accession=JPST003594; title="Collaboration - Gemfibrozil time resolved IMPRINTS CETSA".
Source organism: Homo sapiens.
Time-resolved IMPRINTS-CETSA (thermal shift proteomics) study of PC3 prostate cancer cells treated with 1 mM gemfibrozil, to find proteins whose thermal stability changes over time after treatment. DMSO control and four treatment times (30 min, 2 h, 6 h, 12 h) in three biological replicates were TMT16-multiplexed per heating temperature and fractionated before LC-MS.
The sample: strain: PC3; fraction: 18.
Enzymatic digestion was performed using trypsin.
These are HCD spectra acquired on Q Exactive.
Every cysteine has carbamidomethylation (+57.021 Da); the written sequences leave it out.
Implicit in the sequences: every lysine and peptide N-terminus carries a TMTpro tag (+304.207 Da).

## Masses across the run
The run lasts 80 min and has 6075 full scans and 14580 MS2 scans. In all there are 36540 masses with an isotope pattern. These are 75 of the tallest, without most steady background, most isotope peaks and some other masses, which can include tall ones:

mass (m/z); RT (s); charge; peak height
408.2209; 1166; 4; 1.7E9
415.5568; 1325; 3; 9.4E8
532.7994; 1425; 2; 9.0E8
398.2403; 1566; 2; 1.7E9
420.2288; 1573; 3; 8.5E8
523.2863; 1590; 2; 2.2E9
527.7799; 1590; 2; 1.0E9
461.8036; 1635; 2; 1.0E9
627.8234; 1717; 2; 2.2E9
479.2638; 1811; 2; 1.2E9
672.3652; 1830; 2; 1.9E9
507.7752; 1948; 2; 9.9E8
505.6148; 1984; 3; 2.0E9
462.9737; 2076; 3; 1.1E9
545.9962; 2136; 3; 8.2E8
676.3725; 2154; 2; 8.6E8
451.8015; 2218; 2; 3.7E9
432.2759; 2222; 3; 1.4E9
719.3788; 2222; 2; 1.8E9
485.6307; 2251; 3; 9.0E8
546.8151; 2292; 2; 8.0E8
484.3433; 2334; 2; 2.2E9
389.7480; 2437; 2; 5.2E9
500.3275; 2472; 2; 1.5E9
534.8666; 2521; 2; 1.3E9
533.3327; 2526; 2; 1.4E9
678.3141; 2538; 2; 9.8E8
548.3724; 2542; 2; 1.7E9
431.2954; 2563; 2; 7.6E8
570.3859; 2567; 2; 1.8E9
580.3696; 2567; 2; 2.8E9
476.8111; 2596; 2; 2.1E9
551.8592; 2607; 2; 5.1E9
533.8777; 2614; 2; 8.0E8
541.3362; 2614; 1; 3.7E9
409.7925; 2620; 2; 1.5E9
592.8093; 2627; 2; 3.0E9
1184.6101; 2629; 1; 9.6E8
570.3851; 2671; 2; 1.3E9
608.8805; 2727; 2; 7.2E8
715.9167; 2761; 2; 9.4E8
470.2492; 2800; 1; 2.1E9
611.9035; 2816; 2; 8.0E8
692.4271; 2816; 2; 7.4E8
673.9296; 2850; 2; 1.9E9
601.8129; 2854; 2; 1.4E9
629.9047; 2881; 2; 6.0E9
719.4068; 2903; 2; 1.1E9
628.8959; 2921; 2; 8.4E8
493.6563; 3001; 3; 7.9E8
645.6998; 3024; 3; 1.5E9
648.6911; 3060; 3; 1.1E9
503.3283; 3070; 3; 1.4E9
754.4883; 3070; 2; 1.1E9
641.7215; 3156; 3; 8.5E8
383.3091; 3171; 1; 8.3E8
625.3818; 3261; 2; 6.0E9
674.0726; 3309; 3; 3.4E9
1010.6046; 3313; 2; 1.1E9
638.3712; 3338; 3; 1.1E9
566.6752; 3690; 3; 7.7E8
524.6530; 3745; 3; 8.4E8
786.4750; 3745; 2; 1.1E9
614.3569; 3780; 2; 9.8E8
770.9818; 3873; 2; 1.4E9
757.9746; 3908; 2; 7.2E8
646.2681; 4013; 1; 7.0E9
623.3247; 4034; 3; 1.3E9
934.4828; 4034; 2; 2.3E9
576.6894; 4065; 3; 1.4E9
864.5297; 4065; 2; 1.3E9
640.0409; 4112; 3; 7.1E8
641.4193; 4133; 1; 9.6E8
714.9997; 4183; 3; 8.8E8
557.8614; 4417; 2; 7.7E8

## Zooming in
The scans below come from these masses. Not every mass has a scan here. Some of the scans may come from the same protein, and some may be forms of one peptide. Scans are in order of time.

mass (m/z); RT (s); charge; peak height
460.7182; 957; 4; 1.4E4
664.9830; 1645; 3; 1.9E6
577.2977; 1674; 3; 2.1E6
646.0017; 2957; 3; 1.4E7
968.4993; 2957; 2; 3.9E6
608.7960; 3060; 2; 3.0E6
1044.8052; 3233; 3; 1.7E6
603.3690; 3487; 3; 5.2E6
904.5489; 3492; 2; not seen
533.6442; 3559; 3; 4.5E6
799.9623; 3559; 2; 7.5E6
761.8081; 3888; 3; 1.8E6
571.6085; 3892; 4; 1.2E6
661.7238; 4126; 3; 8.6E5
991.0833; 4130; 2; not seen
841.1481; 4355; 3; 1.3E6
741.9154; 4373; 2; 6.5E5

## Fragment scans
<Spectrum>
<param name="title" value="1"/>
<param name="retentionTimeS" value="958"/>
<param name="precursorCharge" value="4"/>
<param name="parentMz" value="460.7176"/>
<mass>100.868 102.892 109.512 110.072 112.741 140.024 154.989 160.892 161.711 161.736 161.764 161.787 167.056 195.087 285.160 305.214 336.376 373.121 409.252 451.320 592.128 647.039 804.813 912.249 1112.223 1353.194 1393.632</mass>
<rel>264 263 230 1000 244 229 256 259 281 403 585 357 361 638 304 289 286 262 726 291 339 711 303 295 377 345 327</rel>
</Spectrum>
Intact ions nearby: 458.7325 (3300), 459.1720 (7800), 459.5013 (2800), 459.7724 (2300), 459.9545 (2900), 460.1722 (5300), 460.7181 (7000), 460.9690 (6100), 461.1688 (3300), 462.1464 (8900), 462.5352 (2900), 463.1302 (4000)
Interpretation: unidentified

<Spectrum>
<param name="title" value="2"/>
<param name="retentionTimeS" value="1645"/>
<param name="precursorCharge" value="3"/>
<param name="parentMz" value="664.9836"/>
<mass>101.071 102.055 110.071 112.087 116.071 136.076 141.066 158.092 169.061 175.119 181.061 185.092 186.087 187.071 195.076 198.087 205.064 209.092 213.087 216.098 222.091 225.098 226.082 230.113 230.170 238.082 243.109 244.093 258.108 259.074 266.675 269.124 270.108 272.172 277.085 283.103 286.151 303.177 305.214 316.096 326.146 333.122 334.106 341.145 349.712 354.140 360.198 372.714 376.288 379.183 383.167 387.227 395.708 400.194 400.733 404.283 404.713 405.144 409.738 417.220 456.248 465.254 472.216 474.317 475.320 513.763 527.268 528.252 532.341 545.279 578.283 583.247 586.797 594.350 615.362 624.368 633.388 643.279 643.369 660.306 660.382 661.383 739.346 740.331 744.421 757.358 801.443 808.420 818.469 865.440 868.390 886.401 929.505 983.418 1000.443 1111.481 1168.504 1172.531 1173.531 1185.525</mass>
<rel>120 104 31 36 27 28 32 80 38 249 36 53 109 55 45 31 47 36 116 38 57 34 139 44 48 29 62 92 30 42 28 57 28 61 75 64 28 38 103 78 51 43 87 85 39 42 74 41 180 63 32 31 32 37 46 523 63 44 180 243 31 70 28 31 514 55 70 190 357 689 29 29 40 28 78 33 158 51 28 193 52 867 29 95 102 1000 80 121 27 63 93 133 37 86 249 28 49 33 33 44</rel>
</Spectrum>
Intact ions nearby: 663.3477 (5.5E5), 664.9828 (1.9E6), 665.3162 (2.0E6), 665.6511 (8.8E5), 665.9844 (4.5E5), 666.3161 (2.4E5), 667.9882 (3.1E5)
Interpretation: VAGEM(ox)GQNEPDQGGQR (confident)
Protein: 3-hydroxyacyl-CoA dehydrogenase type-2 (HSD17B10, Q99714)
Peak annotations: 101.07: imm(Q) | 102.06: imm(E) | 112.09: imm(R-NH3) | 158.09: y1-NH3 | 169.06: GE-H2O internal | 175.12: y1 | 185.09: PD-CO internal | 186.09: GQ internal | 187.07: GE internal | 205.06: M(ox)G internal | 213.09: PD internal | 216.10: NE-CO internal | 226.08: NE-H2O internal | 243.11: QN internal | 244.09: NE internal | 258.11: AGE internal | 259.07: EM(ox)-H2O internal | 277.09: EM(ox) internal | 286.15: y2-NH3 | 303.18: y2 | 305.21: intact tag | 316.10: GEM(ox)-H2O internal | 333.12: M(ox)GQ internal | 334.11: GEM(ox) internal | 341.15: NEP internal | 360.20: y3 | 376.29: a1 | 379.18: y7^2 | 400.19: y4-NH3 | 404.28: b1 | 405.14: AGEM(ox) internal | 417.22: y4 | 475.32: b2 | 528.25: y5-NH3 | 532.34: b3 | 545.28: y5 | 583.25: PDQGGQ internal | 633.39: a4 | 643.28: y6-NH3 | 643.37: b4-H2O | 660.31: y6 | 661.38: b4 | 739.35: y7-H2O | 740.33: y7-NH3 | 744.42: b5-CH4SO | 757.36: y7 | 801.44: b6-CH4SO | 808.42: b5 | 865.44: b6 | 868.39: y8-H2O | 886.40: y8 | 929.51: b7-CH4SO | 983.42: y9-NH3 | 1000.44: y9 | 1111.48: y10-NH3 | 1168.50: y11-NH3 | 1185.53: y11

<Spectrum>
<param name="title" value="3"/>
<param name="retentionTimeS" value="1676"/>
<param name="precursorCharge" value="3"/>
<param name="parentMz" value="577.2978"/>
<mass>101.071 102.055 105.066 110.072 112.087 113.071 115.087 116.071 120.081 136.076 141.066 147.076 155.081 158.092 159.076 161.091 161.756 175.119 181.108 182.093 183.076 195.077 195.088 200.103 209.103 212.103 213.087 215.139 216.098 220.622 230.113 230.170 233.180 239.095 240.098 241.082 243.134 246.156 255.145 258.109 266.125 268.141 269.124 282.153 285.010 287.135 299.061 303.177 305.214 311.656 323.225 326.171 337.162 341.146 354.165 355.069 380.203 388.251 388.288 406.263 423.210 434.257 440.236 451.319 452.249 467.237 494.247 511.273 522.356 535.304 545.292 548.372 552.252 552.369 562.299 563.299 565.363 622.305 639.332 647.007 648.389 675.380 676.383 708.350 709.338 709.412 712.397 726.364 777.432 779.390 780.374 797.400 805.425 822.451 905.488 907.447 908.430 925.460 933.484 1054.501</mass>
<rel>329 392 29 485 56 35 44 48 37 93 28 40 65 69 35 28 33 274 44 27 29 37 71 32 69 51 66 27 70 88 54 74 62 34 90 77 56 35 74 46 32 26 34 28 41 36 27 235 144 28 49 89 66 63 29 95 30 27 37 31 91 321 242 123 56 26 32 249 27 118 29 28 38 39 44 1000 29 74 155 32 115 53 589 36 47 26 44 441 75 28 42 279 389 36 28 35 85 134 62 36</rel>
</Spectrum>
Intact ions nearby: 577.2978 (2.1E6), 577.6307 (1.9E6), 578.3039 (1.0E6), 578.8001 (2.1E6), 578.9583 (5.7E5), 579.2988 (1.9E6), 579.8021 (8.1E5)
Interpretation: EELEQASQAHGAR (confident)
Protein: Nuclear mitotic apparatus protein 1 (NUMA1, Q14980)
Peak annotations: 101.07: imm(Q) | 102.06: imm(E) | 110.07: imm(H) | 112.09: imm(R-NH3) | 141.07: AS-H2O internal | 158.09: y1-NH3 | 159.08: AS internal | 175.12: y1 | 181.11: AH-CO internal | 195.09: HG internal | 200.10: QA internal | 209.10: AH internal | 215.14: EL-CO internal | 216.10: SQ internal | 220.62: y4^2 | 230.11: EQ-CO internal | 240.10: EQ-H2O internal | 243.13: EL internal | 246.16: y2 | 258.11: EQ internal | 266.13: AHG internal | 269.12: QAS-H2O internal | 287.14: QAS internal | 303.18: y3 | 305.21: intact tag | 311.66: y6-NH3^2 | 337.16: QAH internal | 406.26: a1 | 423.21: y4-NH3 | 434.26: b1 | 440.24: y4 | 494.25: y5-NH3 | 511.27: y5 | 535.30: a2 | 545.29: b2-H2O | 563.30: b2 | 622.31: y6-NH3 | 639.33: y6 | 648.39: a3 | 676.38: b3 | 708.35: y7-H2O | 709.34: y7-NH3 | 726.36: y7 | 777.43: a4 | 779.39: y8-H2O | 780.37: y8-NH3 | 797.40: y8 | 805.43: b4 | 905.49: a5 | 907.45: y9-H2O | 908.43: y9-NH3 | 925.46: y9 | 933.48: b5 | 1054.50: y10

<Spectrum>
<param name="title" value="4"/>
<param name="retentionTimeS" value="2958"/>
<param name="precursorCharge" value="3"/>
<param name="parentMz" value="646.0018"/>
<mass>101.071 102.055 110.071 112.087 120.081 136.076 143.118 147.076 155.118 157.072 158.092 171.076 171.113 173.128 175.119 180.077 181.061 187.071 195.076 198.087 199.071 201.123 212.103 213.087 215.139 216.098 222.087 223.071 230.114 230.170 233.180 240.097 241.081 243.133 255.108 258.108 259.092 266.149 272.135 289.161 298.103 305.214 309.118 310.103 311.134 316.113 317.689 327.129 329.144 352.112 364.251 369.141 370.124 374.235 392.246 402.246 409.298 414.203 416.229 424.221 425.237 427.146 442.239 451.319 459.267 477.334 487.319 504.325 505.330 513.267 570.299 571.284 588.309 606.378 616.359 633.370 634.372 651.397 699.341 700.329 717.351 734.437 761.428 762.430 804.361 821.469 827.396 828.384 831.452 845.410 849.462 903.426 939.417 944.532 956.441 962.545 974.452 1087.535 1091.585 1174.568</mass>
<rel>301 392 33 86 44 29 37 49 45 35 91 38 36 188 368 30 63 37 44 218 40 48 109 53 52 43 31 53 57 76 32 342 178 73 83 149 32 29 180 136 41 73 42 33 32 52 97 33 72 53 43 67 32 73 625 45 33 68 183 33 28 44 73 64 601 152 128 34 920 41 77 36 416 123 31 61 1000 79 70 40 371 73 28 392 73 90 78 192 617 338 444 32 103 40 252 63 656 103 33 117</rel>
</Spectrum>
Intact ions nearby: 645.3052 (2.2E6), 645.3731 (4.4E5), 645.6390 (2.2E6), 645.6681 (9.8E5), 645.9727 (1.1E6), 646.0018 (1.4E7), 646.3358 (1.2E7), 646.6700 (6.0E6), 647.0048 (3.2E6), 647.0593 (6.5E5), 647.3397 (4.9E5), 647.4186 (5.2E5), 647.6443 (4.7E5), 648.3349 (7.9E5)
Interpretation: SIEQSIEQEEGLNR (confident)
Protein: Syntaxin-1A (STX1A, Q16623)
Peak annotations: 101.07: imm(Q) | 102.06: imm(E) | 112.09: imm(R-NH3) | 143.12: GL-CO internal | 158.09: y1-NH3 | 171.11: GL internal | 173.13: SI-CO internal | 175.12: y1 | 187.07: EG internal | 198.09: QS-H2O internal | 201.12: SI internal | 215.14: IE-CO internal | 216.10: QS internal | 230.11: EQ-CO internal | 240.10: EQ-H2O internal | 241.08: EE-H2O internal | 243.13: IE internal | 258.11: EQ internal | 259.09: EE internal | 272.14: y2-NH3 | 289.16: y2 | 298.10: EEG-H2O internal | 305.21: intact tag | 316.11: EEG internal | 364.25: a1 | 392.25: b1 | 402.25: y3 | 414.20: y7-H2O^2 | 442.24: y4-NH3 | 459.27: y4 | 477.33: a2 | 487.32: b2-H2O | 505.33: b2 | 570.30: y5-H2O | 571.28: y5-NH3 | 588.31: y5 | 606.38: a3 | 616.36: b3-H2O | 634.37: b3 | 699.34: y6-H2O | 700.33: y6-NH3 | 717.35: y6 | 734.44: a4 | 762.43: b4 | 821.47: a5 | 827.40: y7-H2O | 828.38: y7-NH3 | 831.45: b5-H2O | 845.41: y7 | 849.46: b5 | 944.53: b6-H2O | 956.44: y8-H2O | 962.55: b6 | 974.45: y8 | 1087.54: y9 | 1091.59: b7 | 1174.57: y10

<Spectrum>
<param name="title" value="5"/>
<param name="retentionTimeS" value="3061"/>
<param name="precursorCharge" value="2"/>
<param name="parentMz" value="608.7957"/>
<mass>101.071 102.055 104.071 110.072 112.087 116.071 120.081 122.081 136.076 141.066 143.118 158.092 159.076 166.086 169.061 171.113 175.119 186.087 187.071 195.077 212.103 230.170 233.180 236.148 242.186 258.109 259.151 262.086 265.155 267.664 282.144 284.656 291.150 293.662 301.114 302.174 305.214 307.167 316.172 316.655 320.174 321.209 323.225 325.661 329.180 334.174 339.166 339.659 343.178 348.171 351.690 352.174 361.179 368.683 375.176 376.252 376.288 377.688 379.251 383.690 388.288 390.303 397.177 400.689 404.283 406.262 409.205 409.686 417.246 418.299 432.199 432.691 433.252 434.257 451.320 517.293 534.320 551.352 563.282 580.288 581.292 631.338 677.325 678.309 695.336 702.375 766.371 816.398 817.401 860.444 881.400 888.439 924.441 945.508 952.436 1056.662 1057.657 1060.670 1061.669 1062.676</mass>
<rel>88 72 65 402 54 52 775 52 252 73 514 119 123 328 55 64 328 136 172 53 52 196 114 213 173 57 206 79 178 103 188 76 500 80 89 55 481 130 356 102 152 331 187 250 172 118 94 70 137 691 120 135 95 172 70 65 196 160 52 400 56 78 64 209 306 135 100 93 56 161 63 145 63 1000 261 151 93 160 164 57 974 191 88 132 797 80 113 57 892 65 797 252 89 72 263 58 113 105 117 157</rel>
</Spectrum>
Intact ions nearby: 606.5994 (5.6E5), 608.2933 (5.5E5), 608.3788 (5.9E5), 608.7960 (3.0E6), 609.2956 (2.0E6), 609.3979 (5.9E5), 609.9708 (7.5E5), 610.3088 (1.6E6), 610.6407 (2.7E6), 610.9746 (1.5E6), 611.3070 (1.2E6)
Interpretation: EM(ox)NADAVF (confident)
Protein: Bifunctional 3'-phosphoadenosine 5'-phosphosulfate synthase 2 (PAPSS2, O95340)
Peak annotations: 102.06: imm(E) | 120.08: imm(F) | 166.09: y1 | 258.11: ADA internal | 265.16: y2 | 301.11: NAD internal | 305.21: intact tag | 406.26: a1 | 434.26: b1 | 517.29: b2-CH4SO | 563.28: b2-H2O | 581.29: b2 | 631.34: b3-CH4SO | 677.33: b3-H2O | 678.31: b3-NH3 | 695.34: b3 | 702.38: b4-CH4SO | 766.37: b4 | 817.40: b5-CH4SO | 881.40: b5 | 888.44: b6-CH4SO | 924.44: a6 | 952.44: b6

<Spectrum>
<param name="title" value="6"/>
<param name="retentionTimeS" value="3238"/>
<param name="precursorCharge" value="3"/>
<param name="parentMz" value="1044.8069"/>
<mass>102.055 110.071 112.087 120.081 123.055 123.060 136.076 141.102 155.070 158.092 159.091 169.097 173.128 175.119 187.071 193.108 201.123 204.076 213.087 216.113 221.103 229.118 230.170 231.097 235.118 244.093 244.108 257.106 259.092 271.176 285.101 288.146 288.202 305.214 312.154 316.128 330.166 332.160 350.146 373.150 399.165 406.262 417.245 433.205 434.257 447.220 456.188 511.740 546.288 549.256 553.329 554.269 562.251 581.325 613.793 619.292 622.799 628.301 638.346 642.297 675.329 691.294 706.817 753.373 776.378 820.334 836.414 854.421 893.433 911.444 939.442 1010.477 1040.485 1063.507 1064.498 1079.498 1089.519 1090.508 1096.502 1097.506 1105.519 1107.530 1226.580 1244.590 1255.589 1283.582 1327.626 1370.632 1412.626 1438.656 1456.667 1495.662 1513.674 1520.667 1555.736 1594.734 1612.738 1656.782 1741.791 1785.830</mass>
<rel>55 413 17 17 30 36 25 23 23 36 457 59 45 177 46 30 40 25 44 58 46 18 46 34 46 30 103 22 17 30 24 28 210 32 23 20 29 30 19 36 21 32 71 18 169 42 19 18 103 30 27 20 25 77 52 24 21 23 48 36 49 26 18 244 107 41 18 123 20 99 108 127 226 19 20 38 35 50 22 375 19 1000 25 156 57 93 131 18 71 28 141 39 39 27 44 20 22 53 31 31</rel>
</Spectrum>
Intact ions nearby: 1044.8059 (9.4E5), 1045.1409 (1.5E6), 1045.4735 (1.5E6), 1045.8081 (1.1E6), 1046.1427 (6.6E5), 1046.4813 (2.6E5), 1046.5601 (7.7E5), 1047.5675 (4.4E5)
Interpretation: EFGDTGEGWETVEM(ox)HPAYTEEELR (confident)
Protein: Nucleobindin-1 (NUCB1, Q02818)
Peak annotations: 102.06: imm(E) | 110.07: imm(H) | 112.09: imm(R-NH3) | 120.08: imm(F) | 136.08: imm(Y) | 141.10: PA-CO internal | 158.09: y1-NH3 | 159.09: imm(W) | 169.10: PA internal | 173.13: TV-CO internal | 175.12: y1 | 187.07: GE internal | 201.12: TV internal | 213.09: ET-H2O internal | 216.11: GW-CO internal | 229.12: VE internal | 231.10: ET internal | 235.12: HP internal | 244.09: GEG internal | 244.11: GW internal | 257.11: M(ox)H-CO internal | 259.09: EE internal | 271.18: y2-NH3 | 285.10: M(ox)H internal | 288.20: y2 | 305.21: intact tag | 312.15: ETV-H2O internal | 316.13: WE internal | 330.17: ETV internal | 332.16: PAY internal | 373.15: EGW internal | 406.26: a1 | 417.25: y3 | 433.21: PAYT internal | 434.26: b1 | 546.29: y4 | 553.33: a2 | 554.27: y9^2 | 562.25: PAYTE internal | 581.33: b2 | 613.79: y10-H2O^2 | 622.80: y10^2 | 638.35: b3 | 675.33: y5 | 691.29: PAYTEE internal | 753.37: b4 | 776.38: y6 | 836.41: b5-H2O | 854.42: b5 | 893.43: b6-H2O | 911.44: b6 | 939.44: y7 | 1010.48: y8 | 1040.49: b7 | 1079.50: b8-H2O | 1089.52: y9-H2O | 1090.51: y9-NH3 | 1097.51: b8 | 1107.53: y9 | 1226.58: y10-H2O | 1244.59: y10 | 1255.59: a9 | 1283.58: b9 | 1327.63: y11-CH4SO | 1412.63: b10 | 1456.67: y12-CH4SO | 1495.66: b11-H2O | 1513.67: b11 | 1520.67: y12 | 1555.74: y13-CH4SO | 1594.73: b12-H2O | 1612.74: b12 | 1656.78: y14-CH4SO | 1741.79: b13 | 1785.83: y15-CH4SO

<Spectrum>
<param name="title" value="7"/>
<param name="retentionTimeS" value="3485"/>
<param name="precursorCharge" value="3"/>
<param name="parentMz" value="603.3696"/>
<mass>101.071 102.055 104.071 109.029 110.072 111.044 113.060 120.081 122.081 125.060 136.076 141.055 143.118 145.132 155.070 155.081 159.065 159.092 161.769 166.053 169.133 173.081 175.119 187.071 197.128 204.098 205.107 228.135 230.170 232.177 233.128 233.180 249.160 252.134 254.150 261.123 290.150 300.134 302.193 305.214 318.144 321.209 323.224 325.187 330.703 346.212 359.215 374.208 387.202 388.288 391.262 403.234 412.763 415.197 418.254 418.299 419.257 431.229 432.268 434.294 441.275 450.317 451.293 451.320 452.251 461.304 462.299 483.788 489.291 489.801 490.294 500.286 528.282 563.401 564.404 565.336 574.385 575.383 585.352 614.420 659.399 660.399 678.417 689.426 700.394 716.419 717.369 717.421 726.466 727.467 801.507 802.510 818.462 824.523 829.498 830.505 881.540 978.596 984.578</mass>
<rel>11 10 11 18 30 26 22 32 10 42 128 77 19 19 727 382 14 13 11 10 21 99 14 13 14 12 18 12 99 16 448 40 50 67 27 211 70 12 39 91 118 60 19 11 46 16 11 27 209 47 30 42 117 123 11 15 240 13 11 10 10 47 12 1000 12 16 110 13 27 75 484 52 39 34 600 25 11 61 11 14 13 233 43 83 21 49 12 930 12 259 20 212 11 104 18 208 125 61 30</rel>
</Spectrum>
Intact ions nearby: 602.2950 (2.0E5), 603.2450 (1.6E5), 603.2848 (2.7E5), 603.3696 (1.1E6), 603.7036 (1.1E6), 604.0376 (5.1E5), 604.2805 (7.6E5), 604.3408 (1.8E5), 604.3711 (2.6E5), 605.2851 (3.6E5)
Interpretation: NALGGLPGPYIK (confident)
Protein: Inosine triphosphate pyrophosphatase (ITPA, Q9BY32)
Peak annotations: 136.08: imm(Y) | 155.08: PG internal | 228.14: LGG internal | 233.13: PY-CO internal | 252.13: PGP internal | 261.12: PY internal | 305.21: intact tag | 318.14: GPY internal | 325.19: GGLP internal | 374.21: PYI internal | 391.26: a1 | 412.76: y4^2 | 415.20: PGPY internal | 419.26: b1 | 431.23: GPYI internal | 434.29: y1-NH3 | 441.28: y5^2 | 451.32: y1 | 462.30: a2 | 489.80: y6^2 | 490.29: b2 | 528.28: PGPYI internal | 564.40: y2 | 575.38: a3 | 660.40: b4 | 689.43: a5 | 700.39: b5-NH3 | 717.42: b5 | 727.47: y3 | 802.51: a6 | 824.52: y4 | 830.51: b6 | 881.54: y5 | 978.60: y6 | 984.58: b8

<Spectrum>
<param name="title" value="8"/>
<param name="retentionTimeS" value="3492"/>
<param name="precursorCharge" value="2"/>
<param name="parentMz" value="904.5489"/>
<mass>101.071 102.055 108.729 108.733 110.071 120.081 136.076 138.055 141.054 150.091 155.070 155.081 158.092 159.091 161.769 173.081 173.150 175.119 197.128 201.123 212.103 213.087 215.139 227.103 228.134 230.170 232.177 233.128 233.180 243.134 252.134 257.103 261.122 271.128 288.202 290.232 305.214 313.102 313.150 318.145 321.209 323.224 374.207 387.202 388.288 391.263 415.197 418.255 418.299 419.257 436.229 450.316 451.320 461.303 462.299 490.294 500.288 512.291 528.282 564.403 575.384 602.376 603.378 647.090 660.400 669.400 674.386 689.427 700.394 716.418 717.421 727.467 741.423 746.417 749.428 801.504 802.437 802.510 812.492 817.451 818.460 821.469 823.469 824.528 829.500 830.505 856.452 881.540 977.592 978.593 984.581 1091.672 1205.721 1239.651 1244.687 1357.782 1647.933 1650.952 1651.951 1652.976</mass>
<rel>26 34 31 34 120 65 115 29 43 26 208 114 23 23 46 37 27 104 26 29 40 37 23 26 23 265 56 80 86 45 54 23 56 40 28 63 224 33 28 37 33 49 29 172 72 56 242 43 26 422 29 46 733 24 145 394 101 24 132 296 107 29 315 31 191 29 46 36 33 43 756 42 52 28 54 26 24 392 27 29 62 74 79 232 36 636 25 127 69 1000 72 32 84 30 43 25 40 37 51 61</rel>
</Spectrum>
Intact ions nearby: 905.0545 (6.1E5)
The same neutral mass as scan 7, in a different charge state and at about the same time. The peaks in common include scan 7's b6, b8, y1, y2, y3, y4, y5 and y6.
Interpretation: NALGGLPGPYIK (confident)
Protein: Inosine triphosphate pyrophosphatase (ITPA, Q9BY32)
Peak annotations: 136.08: imm(Y) | 155.08: PG internal | 228.13: LGG internal | 233.13: PY-CO internal | 252.13: PGP internal | 261.12: PY internal | 305.21: intact tag | 318.15: GPY internal | 374.21: PYI internal | 391.26: a1 | 415.20: PGPY internal | 419.26: b1 | 451.32: y1 | 462.30: a2 | 490.29: b2 | 528.28: PGPYI internal | 564.40: y2 | 575.38: a3 | 603.38: b3 | 660.40: b4 | 689.43: a5 | 700.39: b5-NH3 | 717.42: b5 | 727.47: y3 | 802.51: a6 | 812.49: b6-H2O | 824.53: y4 | 830.51: b6 | 881.54: y5 | 978.59: y6 | 984.58: b8 | 1091.67: y7 | 1205.72: y9 | 1244.69: b10 | 1357.78: b11

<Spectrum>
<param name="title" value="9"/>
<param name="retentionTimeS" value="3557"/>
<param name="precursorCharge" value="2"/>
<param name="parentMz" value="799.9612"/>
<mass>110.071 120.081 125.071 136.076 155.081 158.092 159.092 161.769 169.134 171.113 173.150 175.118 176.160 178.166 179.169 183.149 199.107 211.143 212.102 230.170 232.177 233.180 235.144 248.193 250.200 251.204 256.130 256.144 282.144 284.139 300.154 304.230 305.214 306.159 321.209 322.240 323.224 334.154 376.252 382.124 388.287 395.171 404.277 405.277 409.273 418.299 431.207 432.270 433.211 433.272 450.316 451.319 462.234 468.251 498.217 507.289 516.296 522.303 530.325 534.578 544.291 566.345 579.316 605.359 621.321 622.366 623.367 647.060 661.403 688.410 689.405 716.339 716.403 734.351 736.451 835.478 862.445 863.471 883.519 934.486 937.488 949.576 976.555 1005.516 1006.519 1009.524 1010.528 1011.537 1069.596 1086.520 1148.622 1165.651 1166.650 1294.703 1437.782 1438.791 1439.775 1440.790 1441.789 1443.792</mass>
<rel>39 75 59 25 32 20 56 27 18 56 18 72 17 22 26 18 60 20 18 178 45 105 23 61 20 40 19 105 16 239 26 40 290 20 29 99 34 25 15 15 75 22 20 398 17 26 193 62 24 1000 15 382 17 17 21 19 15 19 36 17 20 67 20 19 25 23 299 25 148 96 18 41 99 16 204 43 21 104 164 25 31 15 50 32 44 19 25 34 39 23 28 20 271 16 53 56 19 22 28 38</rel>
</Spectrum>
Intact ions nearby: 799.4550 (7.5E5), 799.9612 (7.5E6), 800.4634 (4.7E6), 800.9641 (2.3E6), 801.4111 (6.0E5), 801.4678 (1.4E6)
Interpretation: QPWFLGDK (confident)
Protein: Glutathione S-transferase Mu 2 (GSTM2, P28161)
Peak annotations: 120.08: imm(F) | 159.09: imm(W) | 171.11: LG internal | 256.14: PW-CO internal | 284.14: PW internal | 305.21: intact tag | 306.16: WF-CO internal | 334.15: WF internal | 405.28: a1 | 431.21: PWF internal | 433.27: b1 | 451.32: y1 | 530.33: b2 | 544.29: PWFL internal | 566.35: y2 | 605.36: y3-H2O | 623.37: y3 | 688.41: a3 | 716.34: PWFLGD internal | 716.40: b3 | 736.45: y4 | 835.48: a4 | 863.47: b4 | 883.52: y5 | 976.56: b5 | 1069.60: y6 | 1166.65: y7

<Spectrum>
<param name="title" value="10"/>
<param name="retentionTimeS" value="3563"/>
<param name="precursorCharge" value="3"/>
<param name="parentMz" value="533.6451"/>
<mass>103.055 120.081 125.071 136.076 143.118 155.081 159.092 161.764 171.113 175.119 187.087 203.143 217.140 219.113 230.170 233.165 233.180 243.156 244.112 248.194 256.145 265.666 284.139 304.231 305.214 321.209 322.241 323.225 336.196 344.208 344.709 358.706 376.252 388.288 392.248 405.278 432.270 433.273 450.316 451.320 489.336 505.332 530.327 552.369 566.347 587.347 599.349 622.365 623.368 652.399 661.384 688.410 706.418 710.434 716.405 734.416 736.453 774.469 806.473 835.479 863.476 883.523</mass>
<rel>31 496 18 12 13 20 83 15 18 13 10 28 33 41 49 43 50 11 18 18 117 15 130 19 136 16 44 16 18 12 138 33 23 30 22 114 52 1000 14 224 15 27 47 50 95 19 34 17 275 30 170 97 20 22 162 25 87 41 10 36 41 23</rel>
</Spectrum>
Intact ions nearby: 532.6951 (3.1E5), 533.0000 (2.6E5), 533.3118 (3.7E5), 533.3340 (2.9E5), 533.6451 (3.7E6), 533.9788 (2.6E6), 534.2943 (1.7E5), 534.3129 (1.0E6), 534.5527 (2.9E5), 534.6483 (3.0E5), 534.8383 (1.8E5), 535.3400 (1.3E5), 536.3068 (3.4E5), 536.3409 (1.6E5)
Same neutral mass as scan 9, in a different charge state and at about the same time. The peaks in common include scan 9's b2, b3, b4, y1, y2, y3, y4 and y5.
Interpretation: QPWFLGDK (confident)
Protein: Glutathione S-transferase Mu 2 (GSTM2, P28161)
Peak annotations: 120.08: imm(F) | 143.12: LG-CO internal | 159.09: imm(W) | 171.11: LG internal | 256.15: PW-CO internal | 284.14: PW internal | 305.21: intact tag | 405.28: a1 | 433.27: b1 | 451.32: y1 | 530.33: b2 | 566.35: y2 | 623.37: y3 | 688.41: a3 | 716.41: b3 | 736.45: y4 | 835.48: a4 | 863.48: b4 | 883.52: y5

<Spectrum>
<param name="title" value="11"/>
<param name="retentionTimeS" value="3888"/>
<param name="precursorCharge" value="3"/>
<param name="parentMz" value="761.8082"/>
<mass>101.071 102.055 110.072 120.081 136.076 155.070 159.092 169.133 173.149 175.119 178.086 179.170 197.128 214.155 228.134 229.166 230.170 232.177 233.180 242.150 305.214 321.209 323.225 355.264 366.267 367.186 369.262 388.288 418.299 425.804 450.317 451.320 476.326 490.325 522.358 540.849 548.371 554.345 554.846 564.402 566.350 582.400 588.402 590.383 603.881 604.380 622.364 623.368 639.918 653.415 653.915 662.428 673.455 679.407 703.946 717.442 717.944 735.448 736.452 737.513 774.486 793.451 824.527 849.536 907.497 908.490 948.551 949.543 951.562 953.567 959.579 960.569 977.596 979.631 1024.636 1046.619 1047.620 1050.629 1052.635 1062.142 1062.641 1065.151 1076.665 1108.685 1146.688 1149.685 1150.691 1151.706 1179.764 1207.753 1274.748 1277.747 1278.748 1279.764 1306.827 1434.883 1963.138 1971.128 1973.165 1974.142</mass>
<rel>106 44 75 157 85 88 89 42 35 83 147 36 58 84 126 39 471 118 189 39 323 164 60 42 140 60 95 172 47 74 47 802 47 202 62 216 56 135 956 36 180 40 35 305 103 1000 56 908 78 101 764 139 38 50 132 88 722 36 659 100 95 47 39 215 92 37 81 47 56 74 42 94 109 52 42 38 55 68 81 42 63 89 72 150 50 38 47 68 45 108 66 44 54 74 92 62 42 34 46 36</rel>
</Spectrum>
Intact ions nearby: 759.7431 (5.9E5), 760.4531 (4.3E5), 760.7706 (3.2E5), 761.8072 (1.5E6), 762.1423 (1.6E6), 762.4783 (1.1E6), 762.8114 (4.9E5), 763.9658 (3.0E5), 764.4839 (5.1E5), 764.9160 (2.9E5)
Interpretation: KLEEVVQILGDK (confident)
Protein: Inosine triphosphate pyrophosphatase (ITPA, Q9BY32)
Peak annotations: 101.07: imm(Q) | 102.06: imm(E) | 214.16: QI-CO internal | 228.13: VQ internal | 242.15: QI internal | 305.21: intact tag | 369.26: b1^2 | 425.80: b2^2 | 451.32: y1 | 490.33: b3^2 | 554.85: b4^2 | 566.35: y2 | 604.38: b5^2 | 623.37: y3 | 653.92: b6^2 | 717.94: b7^2 | 736.45: y4 | 737.51: b1 | 774.49: b8^2 | 849.54: y5 | 959.58: y6-H2O | 960.57: y6-NH3 | 977.60: y6 | 1076.67: y7 | 1108.69: b4 | 1179.76: a5 | 1207.75: b5 | 1306.83: b6 | 1434.88: b7

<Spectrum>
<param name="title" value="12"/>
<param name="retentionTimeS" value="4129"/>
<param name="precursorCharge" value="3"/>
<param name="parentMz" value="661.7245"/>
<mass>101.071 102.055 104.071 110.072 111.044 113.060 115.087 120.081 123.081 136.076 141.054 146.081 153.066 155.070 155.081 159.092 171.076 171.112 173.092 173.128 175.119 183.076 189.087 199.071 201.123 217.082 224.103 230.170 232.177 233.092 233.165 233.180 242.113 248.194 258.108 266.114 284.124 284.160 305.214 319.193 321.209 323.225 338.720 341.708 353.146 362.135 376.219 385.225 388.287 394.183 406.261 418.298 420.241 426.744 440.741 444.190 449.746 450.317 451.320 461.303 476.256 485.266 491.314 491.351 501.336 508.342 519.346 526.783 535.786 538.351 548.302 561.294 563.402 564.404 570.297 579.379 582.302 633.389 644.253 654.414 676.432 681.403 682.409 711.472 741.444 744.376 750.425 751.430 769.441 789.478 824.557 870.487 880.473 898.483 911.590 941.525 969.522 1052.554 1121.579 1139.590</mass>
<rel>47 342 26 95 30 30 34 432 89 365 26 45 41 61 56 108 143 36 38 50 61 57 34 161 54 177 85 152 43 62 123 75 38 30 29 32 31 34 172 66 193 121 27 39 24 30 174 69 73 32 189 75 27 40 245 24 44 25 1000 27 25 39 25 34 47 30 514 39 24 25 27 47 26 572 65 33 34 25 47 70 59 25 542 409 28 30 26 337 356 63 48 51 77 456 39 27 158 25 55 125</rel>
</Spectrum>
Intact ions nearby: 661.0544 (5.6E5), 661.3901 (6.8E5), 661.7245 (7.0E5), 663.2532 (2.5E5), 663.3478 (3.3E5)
Interpretation: TLYSEATSLFIK at M+2 (confident)
Protein: Acyl-coenzyme A thioesterase THEM4 (THEM4, Q5T1C6)
Peak annotations: 102.06: imm(E) | 120.08: imm(F) | 136.08: imm(Y) | 155.08: AT-H2O internal | 171.08: TS-H2O internal | 173.09: AT internal | 173.13: SL-CO internal | 189.09: TS internal | 199.07: SE-H2O internal | 201.12: SL internal | 217.08: SE internal | 305.21: intact tag | 406.26: b1 | 451.32: y1 | 491.35: a2 | 501.34: b2-H2O | 519.35: b2 | 564.40: y2 | 654.41: a3 | 682.41: b3 | 711.47: y3 | 741.44: a4 | 751.43: b4-H2O | 769.44: b4 | 824.56: y4 | 870.49: a5 | 880.47: b5-H2O | 898.48: b5 | 911.59: y5 | 941.53: a6 | 969.52: b6 | 1052.55: b7-H2O | 1139.59: b8-H2O

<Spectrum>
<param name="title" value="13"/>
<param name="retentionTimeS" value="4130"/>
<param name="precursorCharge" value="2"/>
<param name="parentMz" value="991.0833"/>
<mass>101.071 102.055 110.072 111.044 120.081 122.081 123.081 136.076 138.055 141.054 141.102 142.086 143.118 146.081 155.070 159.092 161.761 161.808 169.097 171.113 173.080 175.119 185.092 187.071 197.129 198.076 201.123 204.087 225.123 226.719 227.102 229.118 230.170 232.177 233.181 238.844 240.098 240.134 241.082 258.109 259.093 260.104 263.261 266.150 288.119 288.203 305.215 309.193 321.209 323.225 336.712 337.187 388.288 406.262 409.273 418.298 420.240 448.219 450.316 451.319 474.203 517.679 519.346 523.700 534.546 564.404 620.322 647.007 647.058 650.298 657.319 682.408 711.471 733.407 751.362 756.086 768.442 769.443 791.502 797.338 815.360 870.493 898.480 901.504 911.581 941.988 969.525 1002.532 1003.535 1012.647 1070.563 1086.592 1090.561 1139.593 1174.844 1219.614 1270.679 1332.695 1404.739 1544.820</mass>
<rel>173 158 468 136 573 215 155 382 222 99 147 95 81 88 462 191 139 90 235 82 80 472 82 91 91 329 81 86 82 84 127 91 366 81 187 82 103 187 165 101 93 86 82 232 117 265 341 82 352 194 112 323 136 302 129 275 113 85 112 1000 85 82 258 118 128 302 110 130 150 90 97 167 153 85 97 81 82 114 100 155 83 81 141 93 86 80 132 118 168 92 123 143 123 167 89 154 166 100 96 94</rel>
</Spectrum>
Interpretation: TLYSEATSLFIK (confident)
Protein: Acyl-coenzyme A thioesterase THEM4 (THEM4, Q5T1C6)
Peak annotations: 102.06: imm(E) | 120.08: imm(F) | 136.08: imm(Y) | 288.12: SEA internal | 305.22: intact tag | 406.26: b1 | 451.32: y1 | 519.35: b2 | 564.40: y2 | 682.41: b3 | 711.47: y3 | 769.44: b4 | 870.49: a5 | 898.48: b5 | 911.58: y5 | 969.53: b6 | 1012.65: y6 | 1070.56: b7 | 1139.59: b8-H2O | 1270.68: b9

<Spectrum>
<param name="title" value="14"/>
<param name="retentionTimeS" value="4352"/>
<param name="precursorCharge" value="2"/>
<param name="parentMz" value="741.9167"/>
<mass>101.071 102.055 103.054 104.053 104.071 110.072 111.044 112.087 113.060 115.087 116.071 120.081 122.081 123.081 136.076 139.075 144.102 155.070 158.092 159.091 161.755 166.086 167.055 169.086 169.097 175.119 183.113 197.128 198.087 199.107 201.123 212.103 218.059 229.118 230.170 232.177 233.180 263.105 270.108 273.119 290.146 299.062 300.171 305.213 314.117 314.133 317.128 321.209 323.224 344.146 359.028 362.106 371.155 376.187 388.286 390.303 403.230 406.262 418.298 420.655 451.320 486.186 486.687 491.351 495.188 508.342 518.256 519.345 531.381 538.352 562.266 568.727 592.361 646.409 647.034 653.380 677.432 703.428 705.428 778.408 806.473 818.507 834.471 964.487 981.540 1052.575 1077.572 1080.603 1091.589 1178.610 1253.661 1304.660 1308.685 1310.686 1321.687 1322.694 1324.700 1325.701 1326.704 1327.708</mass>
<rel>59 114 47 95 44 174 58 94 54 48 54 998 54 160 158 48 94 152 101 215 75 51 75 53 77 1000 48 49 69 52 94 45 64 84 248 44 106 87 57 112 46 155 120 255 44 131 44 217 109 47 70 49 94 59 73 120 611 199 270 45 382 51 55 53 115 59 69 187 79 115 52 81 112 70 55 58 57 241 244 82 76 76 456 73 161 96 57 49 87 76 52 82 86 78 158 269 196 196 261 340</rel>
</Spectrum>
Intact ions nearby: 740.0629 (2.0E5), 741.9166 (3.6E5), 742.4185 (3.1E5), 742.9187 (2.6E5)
Interpretation: TLWLFDIDR (confident)
Protein: Arylsulfatase B (ARSB, P15848)
Peak annotations: 112.09: imm(R-NH3) | 120.08: imm(F) | 158.09: y1-NH3 | 159.09: imm(W) | 175.12: y1 | 273.12: y2-NH3 | 290.15: y2 | 305.21: intact tag | 344.15: DID internal | 376.19: LFD internal | 403.23: y3 | 406.26: b1 | 491.35: a2 | 518.26: y4 | 519.35: b2 | 562.27: WLFD internal | 677.43: a3 | 705.43: b3 | 778.41: y6 | 818.51: b4 | 964.49: y7 | 1077.57: y8 | 1080.60: b6

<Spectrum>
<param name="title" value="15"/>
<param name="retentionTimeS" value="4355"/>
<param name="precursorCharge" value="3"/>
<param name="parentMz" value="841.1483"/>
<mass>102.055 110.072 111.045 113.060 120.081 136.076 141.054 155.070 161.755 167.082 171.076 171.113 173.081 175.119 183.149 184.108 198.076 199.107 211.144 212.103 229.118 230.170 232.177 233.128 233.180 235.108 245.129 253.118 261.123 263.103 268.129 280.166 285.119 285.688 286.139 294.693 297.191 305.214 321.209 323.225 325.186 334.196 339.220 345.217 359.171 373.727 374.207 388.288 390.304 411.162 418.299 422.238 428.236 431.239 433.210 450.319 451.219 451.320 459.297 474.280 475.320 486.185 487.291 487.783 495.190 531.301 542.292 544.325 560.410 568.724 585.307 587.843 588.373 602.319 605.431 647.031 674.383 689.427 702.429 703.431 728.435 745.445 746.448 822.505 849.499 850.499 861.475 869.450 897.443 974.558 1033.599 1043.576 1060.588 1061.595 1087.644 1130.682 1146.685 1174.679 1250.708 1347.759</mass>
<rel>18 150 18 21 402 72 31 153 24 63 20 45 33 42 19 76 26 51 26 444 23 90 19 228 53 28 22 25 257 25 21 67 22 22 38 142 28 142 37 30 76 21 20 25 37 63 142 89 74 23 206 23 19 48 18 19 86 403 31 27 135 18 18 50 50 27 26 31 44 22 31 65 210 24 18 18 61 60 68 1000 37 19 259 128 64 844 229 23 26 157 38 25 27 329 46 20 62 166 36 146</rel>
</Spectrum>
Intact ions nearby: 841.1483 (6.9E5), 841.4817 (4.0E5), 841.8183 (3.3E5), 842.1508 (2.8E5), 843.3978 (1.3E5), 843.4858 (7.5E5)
Interpretation: LGLDFPNLPYLIDGTHK (confident)
Protein: Glutathione S-transferase Mu 2 (GSTM2, P28161)
Peak annotations: 110.07: imm(H) | 120.08: imm(F) | 136.08: imm(Y) | 171.11: GL internal | 183.15: LP-CO internal | 184.11: PN-CO internal | 211.14: LP internal | 212.10: PN internal | 229.12: LD internal | 233.13: PY-CO internal | 235.11: DF-CO internal | 245.13: FP internal | 261.12: PY internal | 263.10: DF internal | 286.14: GLD internal | 294.69: y2^2 | 305.21: intact tag | 325.19: PNL internal | 345.22: y3^2 | 359.17: FPN internal | 373.73: y4^2 | 374.21: LPY internal | 390.30: a1 | 411.16: DGTH internal | 418.30: b1 | 422.24: y5-H2O^2 | 431.24: y5^2 | 433.21: GLDF internal | 451.32: y1 | 475.32: b2 | 487.29: LPYL internal | 487.78: y6^2 | 544.33: y7^2 | 560.41: a3 | 585.31: PNLPY internal | 588.37: y2 | 602.32: PYLID internal | 674.38: y9^2 | 689.43: y3 | 703.43: b4 | 728.44: y4-H2O | 746.45: y4 | 822.51: a5 | 850.50: b5 | 861.48: y5 | 974.56: y6 | 1033.60: a7 | 1043.58: b7-H2O | 1061.60: b7 | 1087.64: y7 | 1146.69: a8 | 1174.68: b8 | 1250.71: y8 | 1347.76: y9

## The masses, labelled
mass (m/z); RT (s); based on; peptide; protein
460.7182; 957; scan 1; unlabelled; -
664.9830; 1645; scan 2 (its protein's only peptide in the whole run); VAGEM(ox)GQNEPDQGGQR; HSD17B10 (rests on one peptide)
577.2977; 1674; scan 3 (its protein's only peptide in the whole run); EELEQASQAHGAR; NUMA1 (rests on one peptide)
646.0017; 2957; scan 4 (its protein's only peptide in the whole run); SIEQSIEQEEGLNR; STX1A (rests on one peptide)
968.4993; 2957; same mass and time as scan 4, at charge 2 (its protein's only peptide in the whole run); SIEQSIEQEEGLNR; STX1A (rests on one peptide)
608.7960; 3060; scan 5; EM(ox)NADAVF; PAPSS2
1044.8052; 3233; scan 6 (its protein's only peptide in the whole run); EFGDTGEGWETVEM(ox)HPAYTEEELR; NUCB1 (rests on one peptide)
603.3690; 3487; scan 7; NALGGLPGPYIK; ITPA
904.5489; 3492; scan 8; NALGGLPGPYIK; ITPA
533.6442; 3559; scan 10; QPWFLGDK; GSTM2
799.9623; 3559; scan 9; QPWFLGDK; GSTM2
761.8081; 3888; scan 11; KLEEVVQILGDK; ITPA
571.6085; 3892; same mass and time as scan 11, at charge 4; KLEEVVQILGDK; ITPA
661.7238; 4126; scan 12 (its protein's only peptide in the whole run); TLYSEATSLFIK at M+2; THEM4 (rests on one peptide)
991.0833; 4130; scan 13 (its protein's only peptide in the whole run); TLYSEATSLFIK; THEM4 (rests on one peptide)
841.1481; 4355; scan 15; LGLDFPNLPYLIDGTHK; GSTM2
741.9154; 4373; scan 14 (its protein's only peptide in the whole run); TLWLFDIDR; ARSB (rests on one peptide)

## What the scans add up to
- Scans 7, 8 and 11: 2 peptides of Inosine triphosphate pyrophosphatase (ITPA, Q9BY32). These scans cover residues 19-30 and 78-89 of its 194 residues.
- Scans 9, 10 and 15: 2 peptides of Glutathione S-transferase Mu 2 (GSTM2, P28161). These scans cover residues 53-69 and 145-152 of its 218 residues.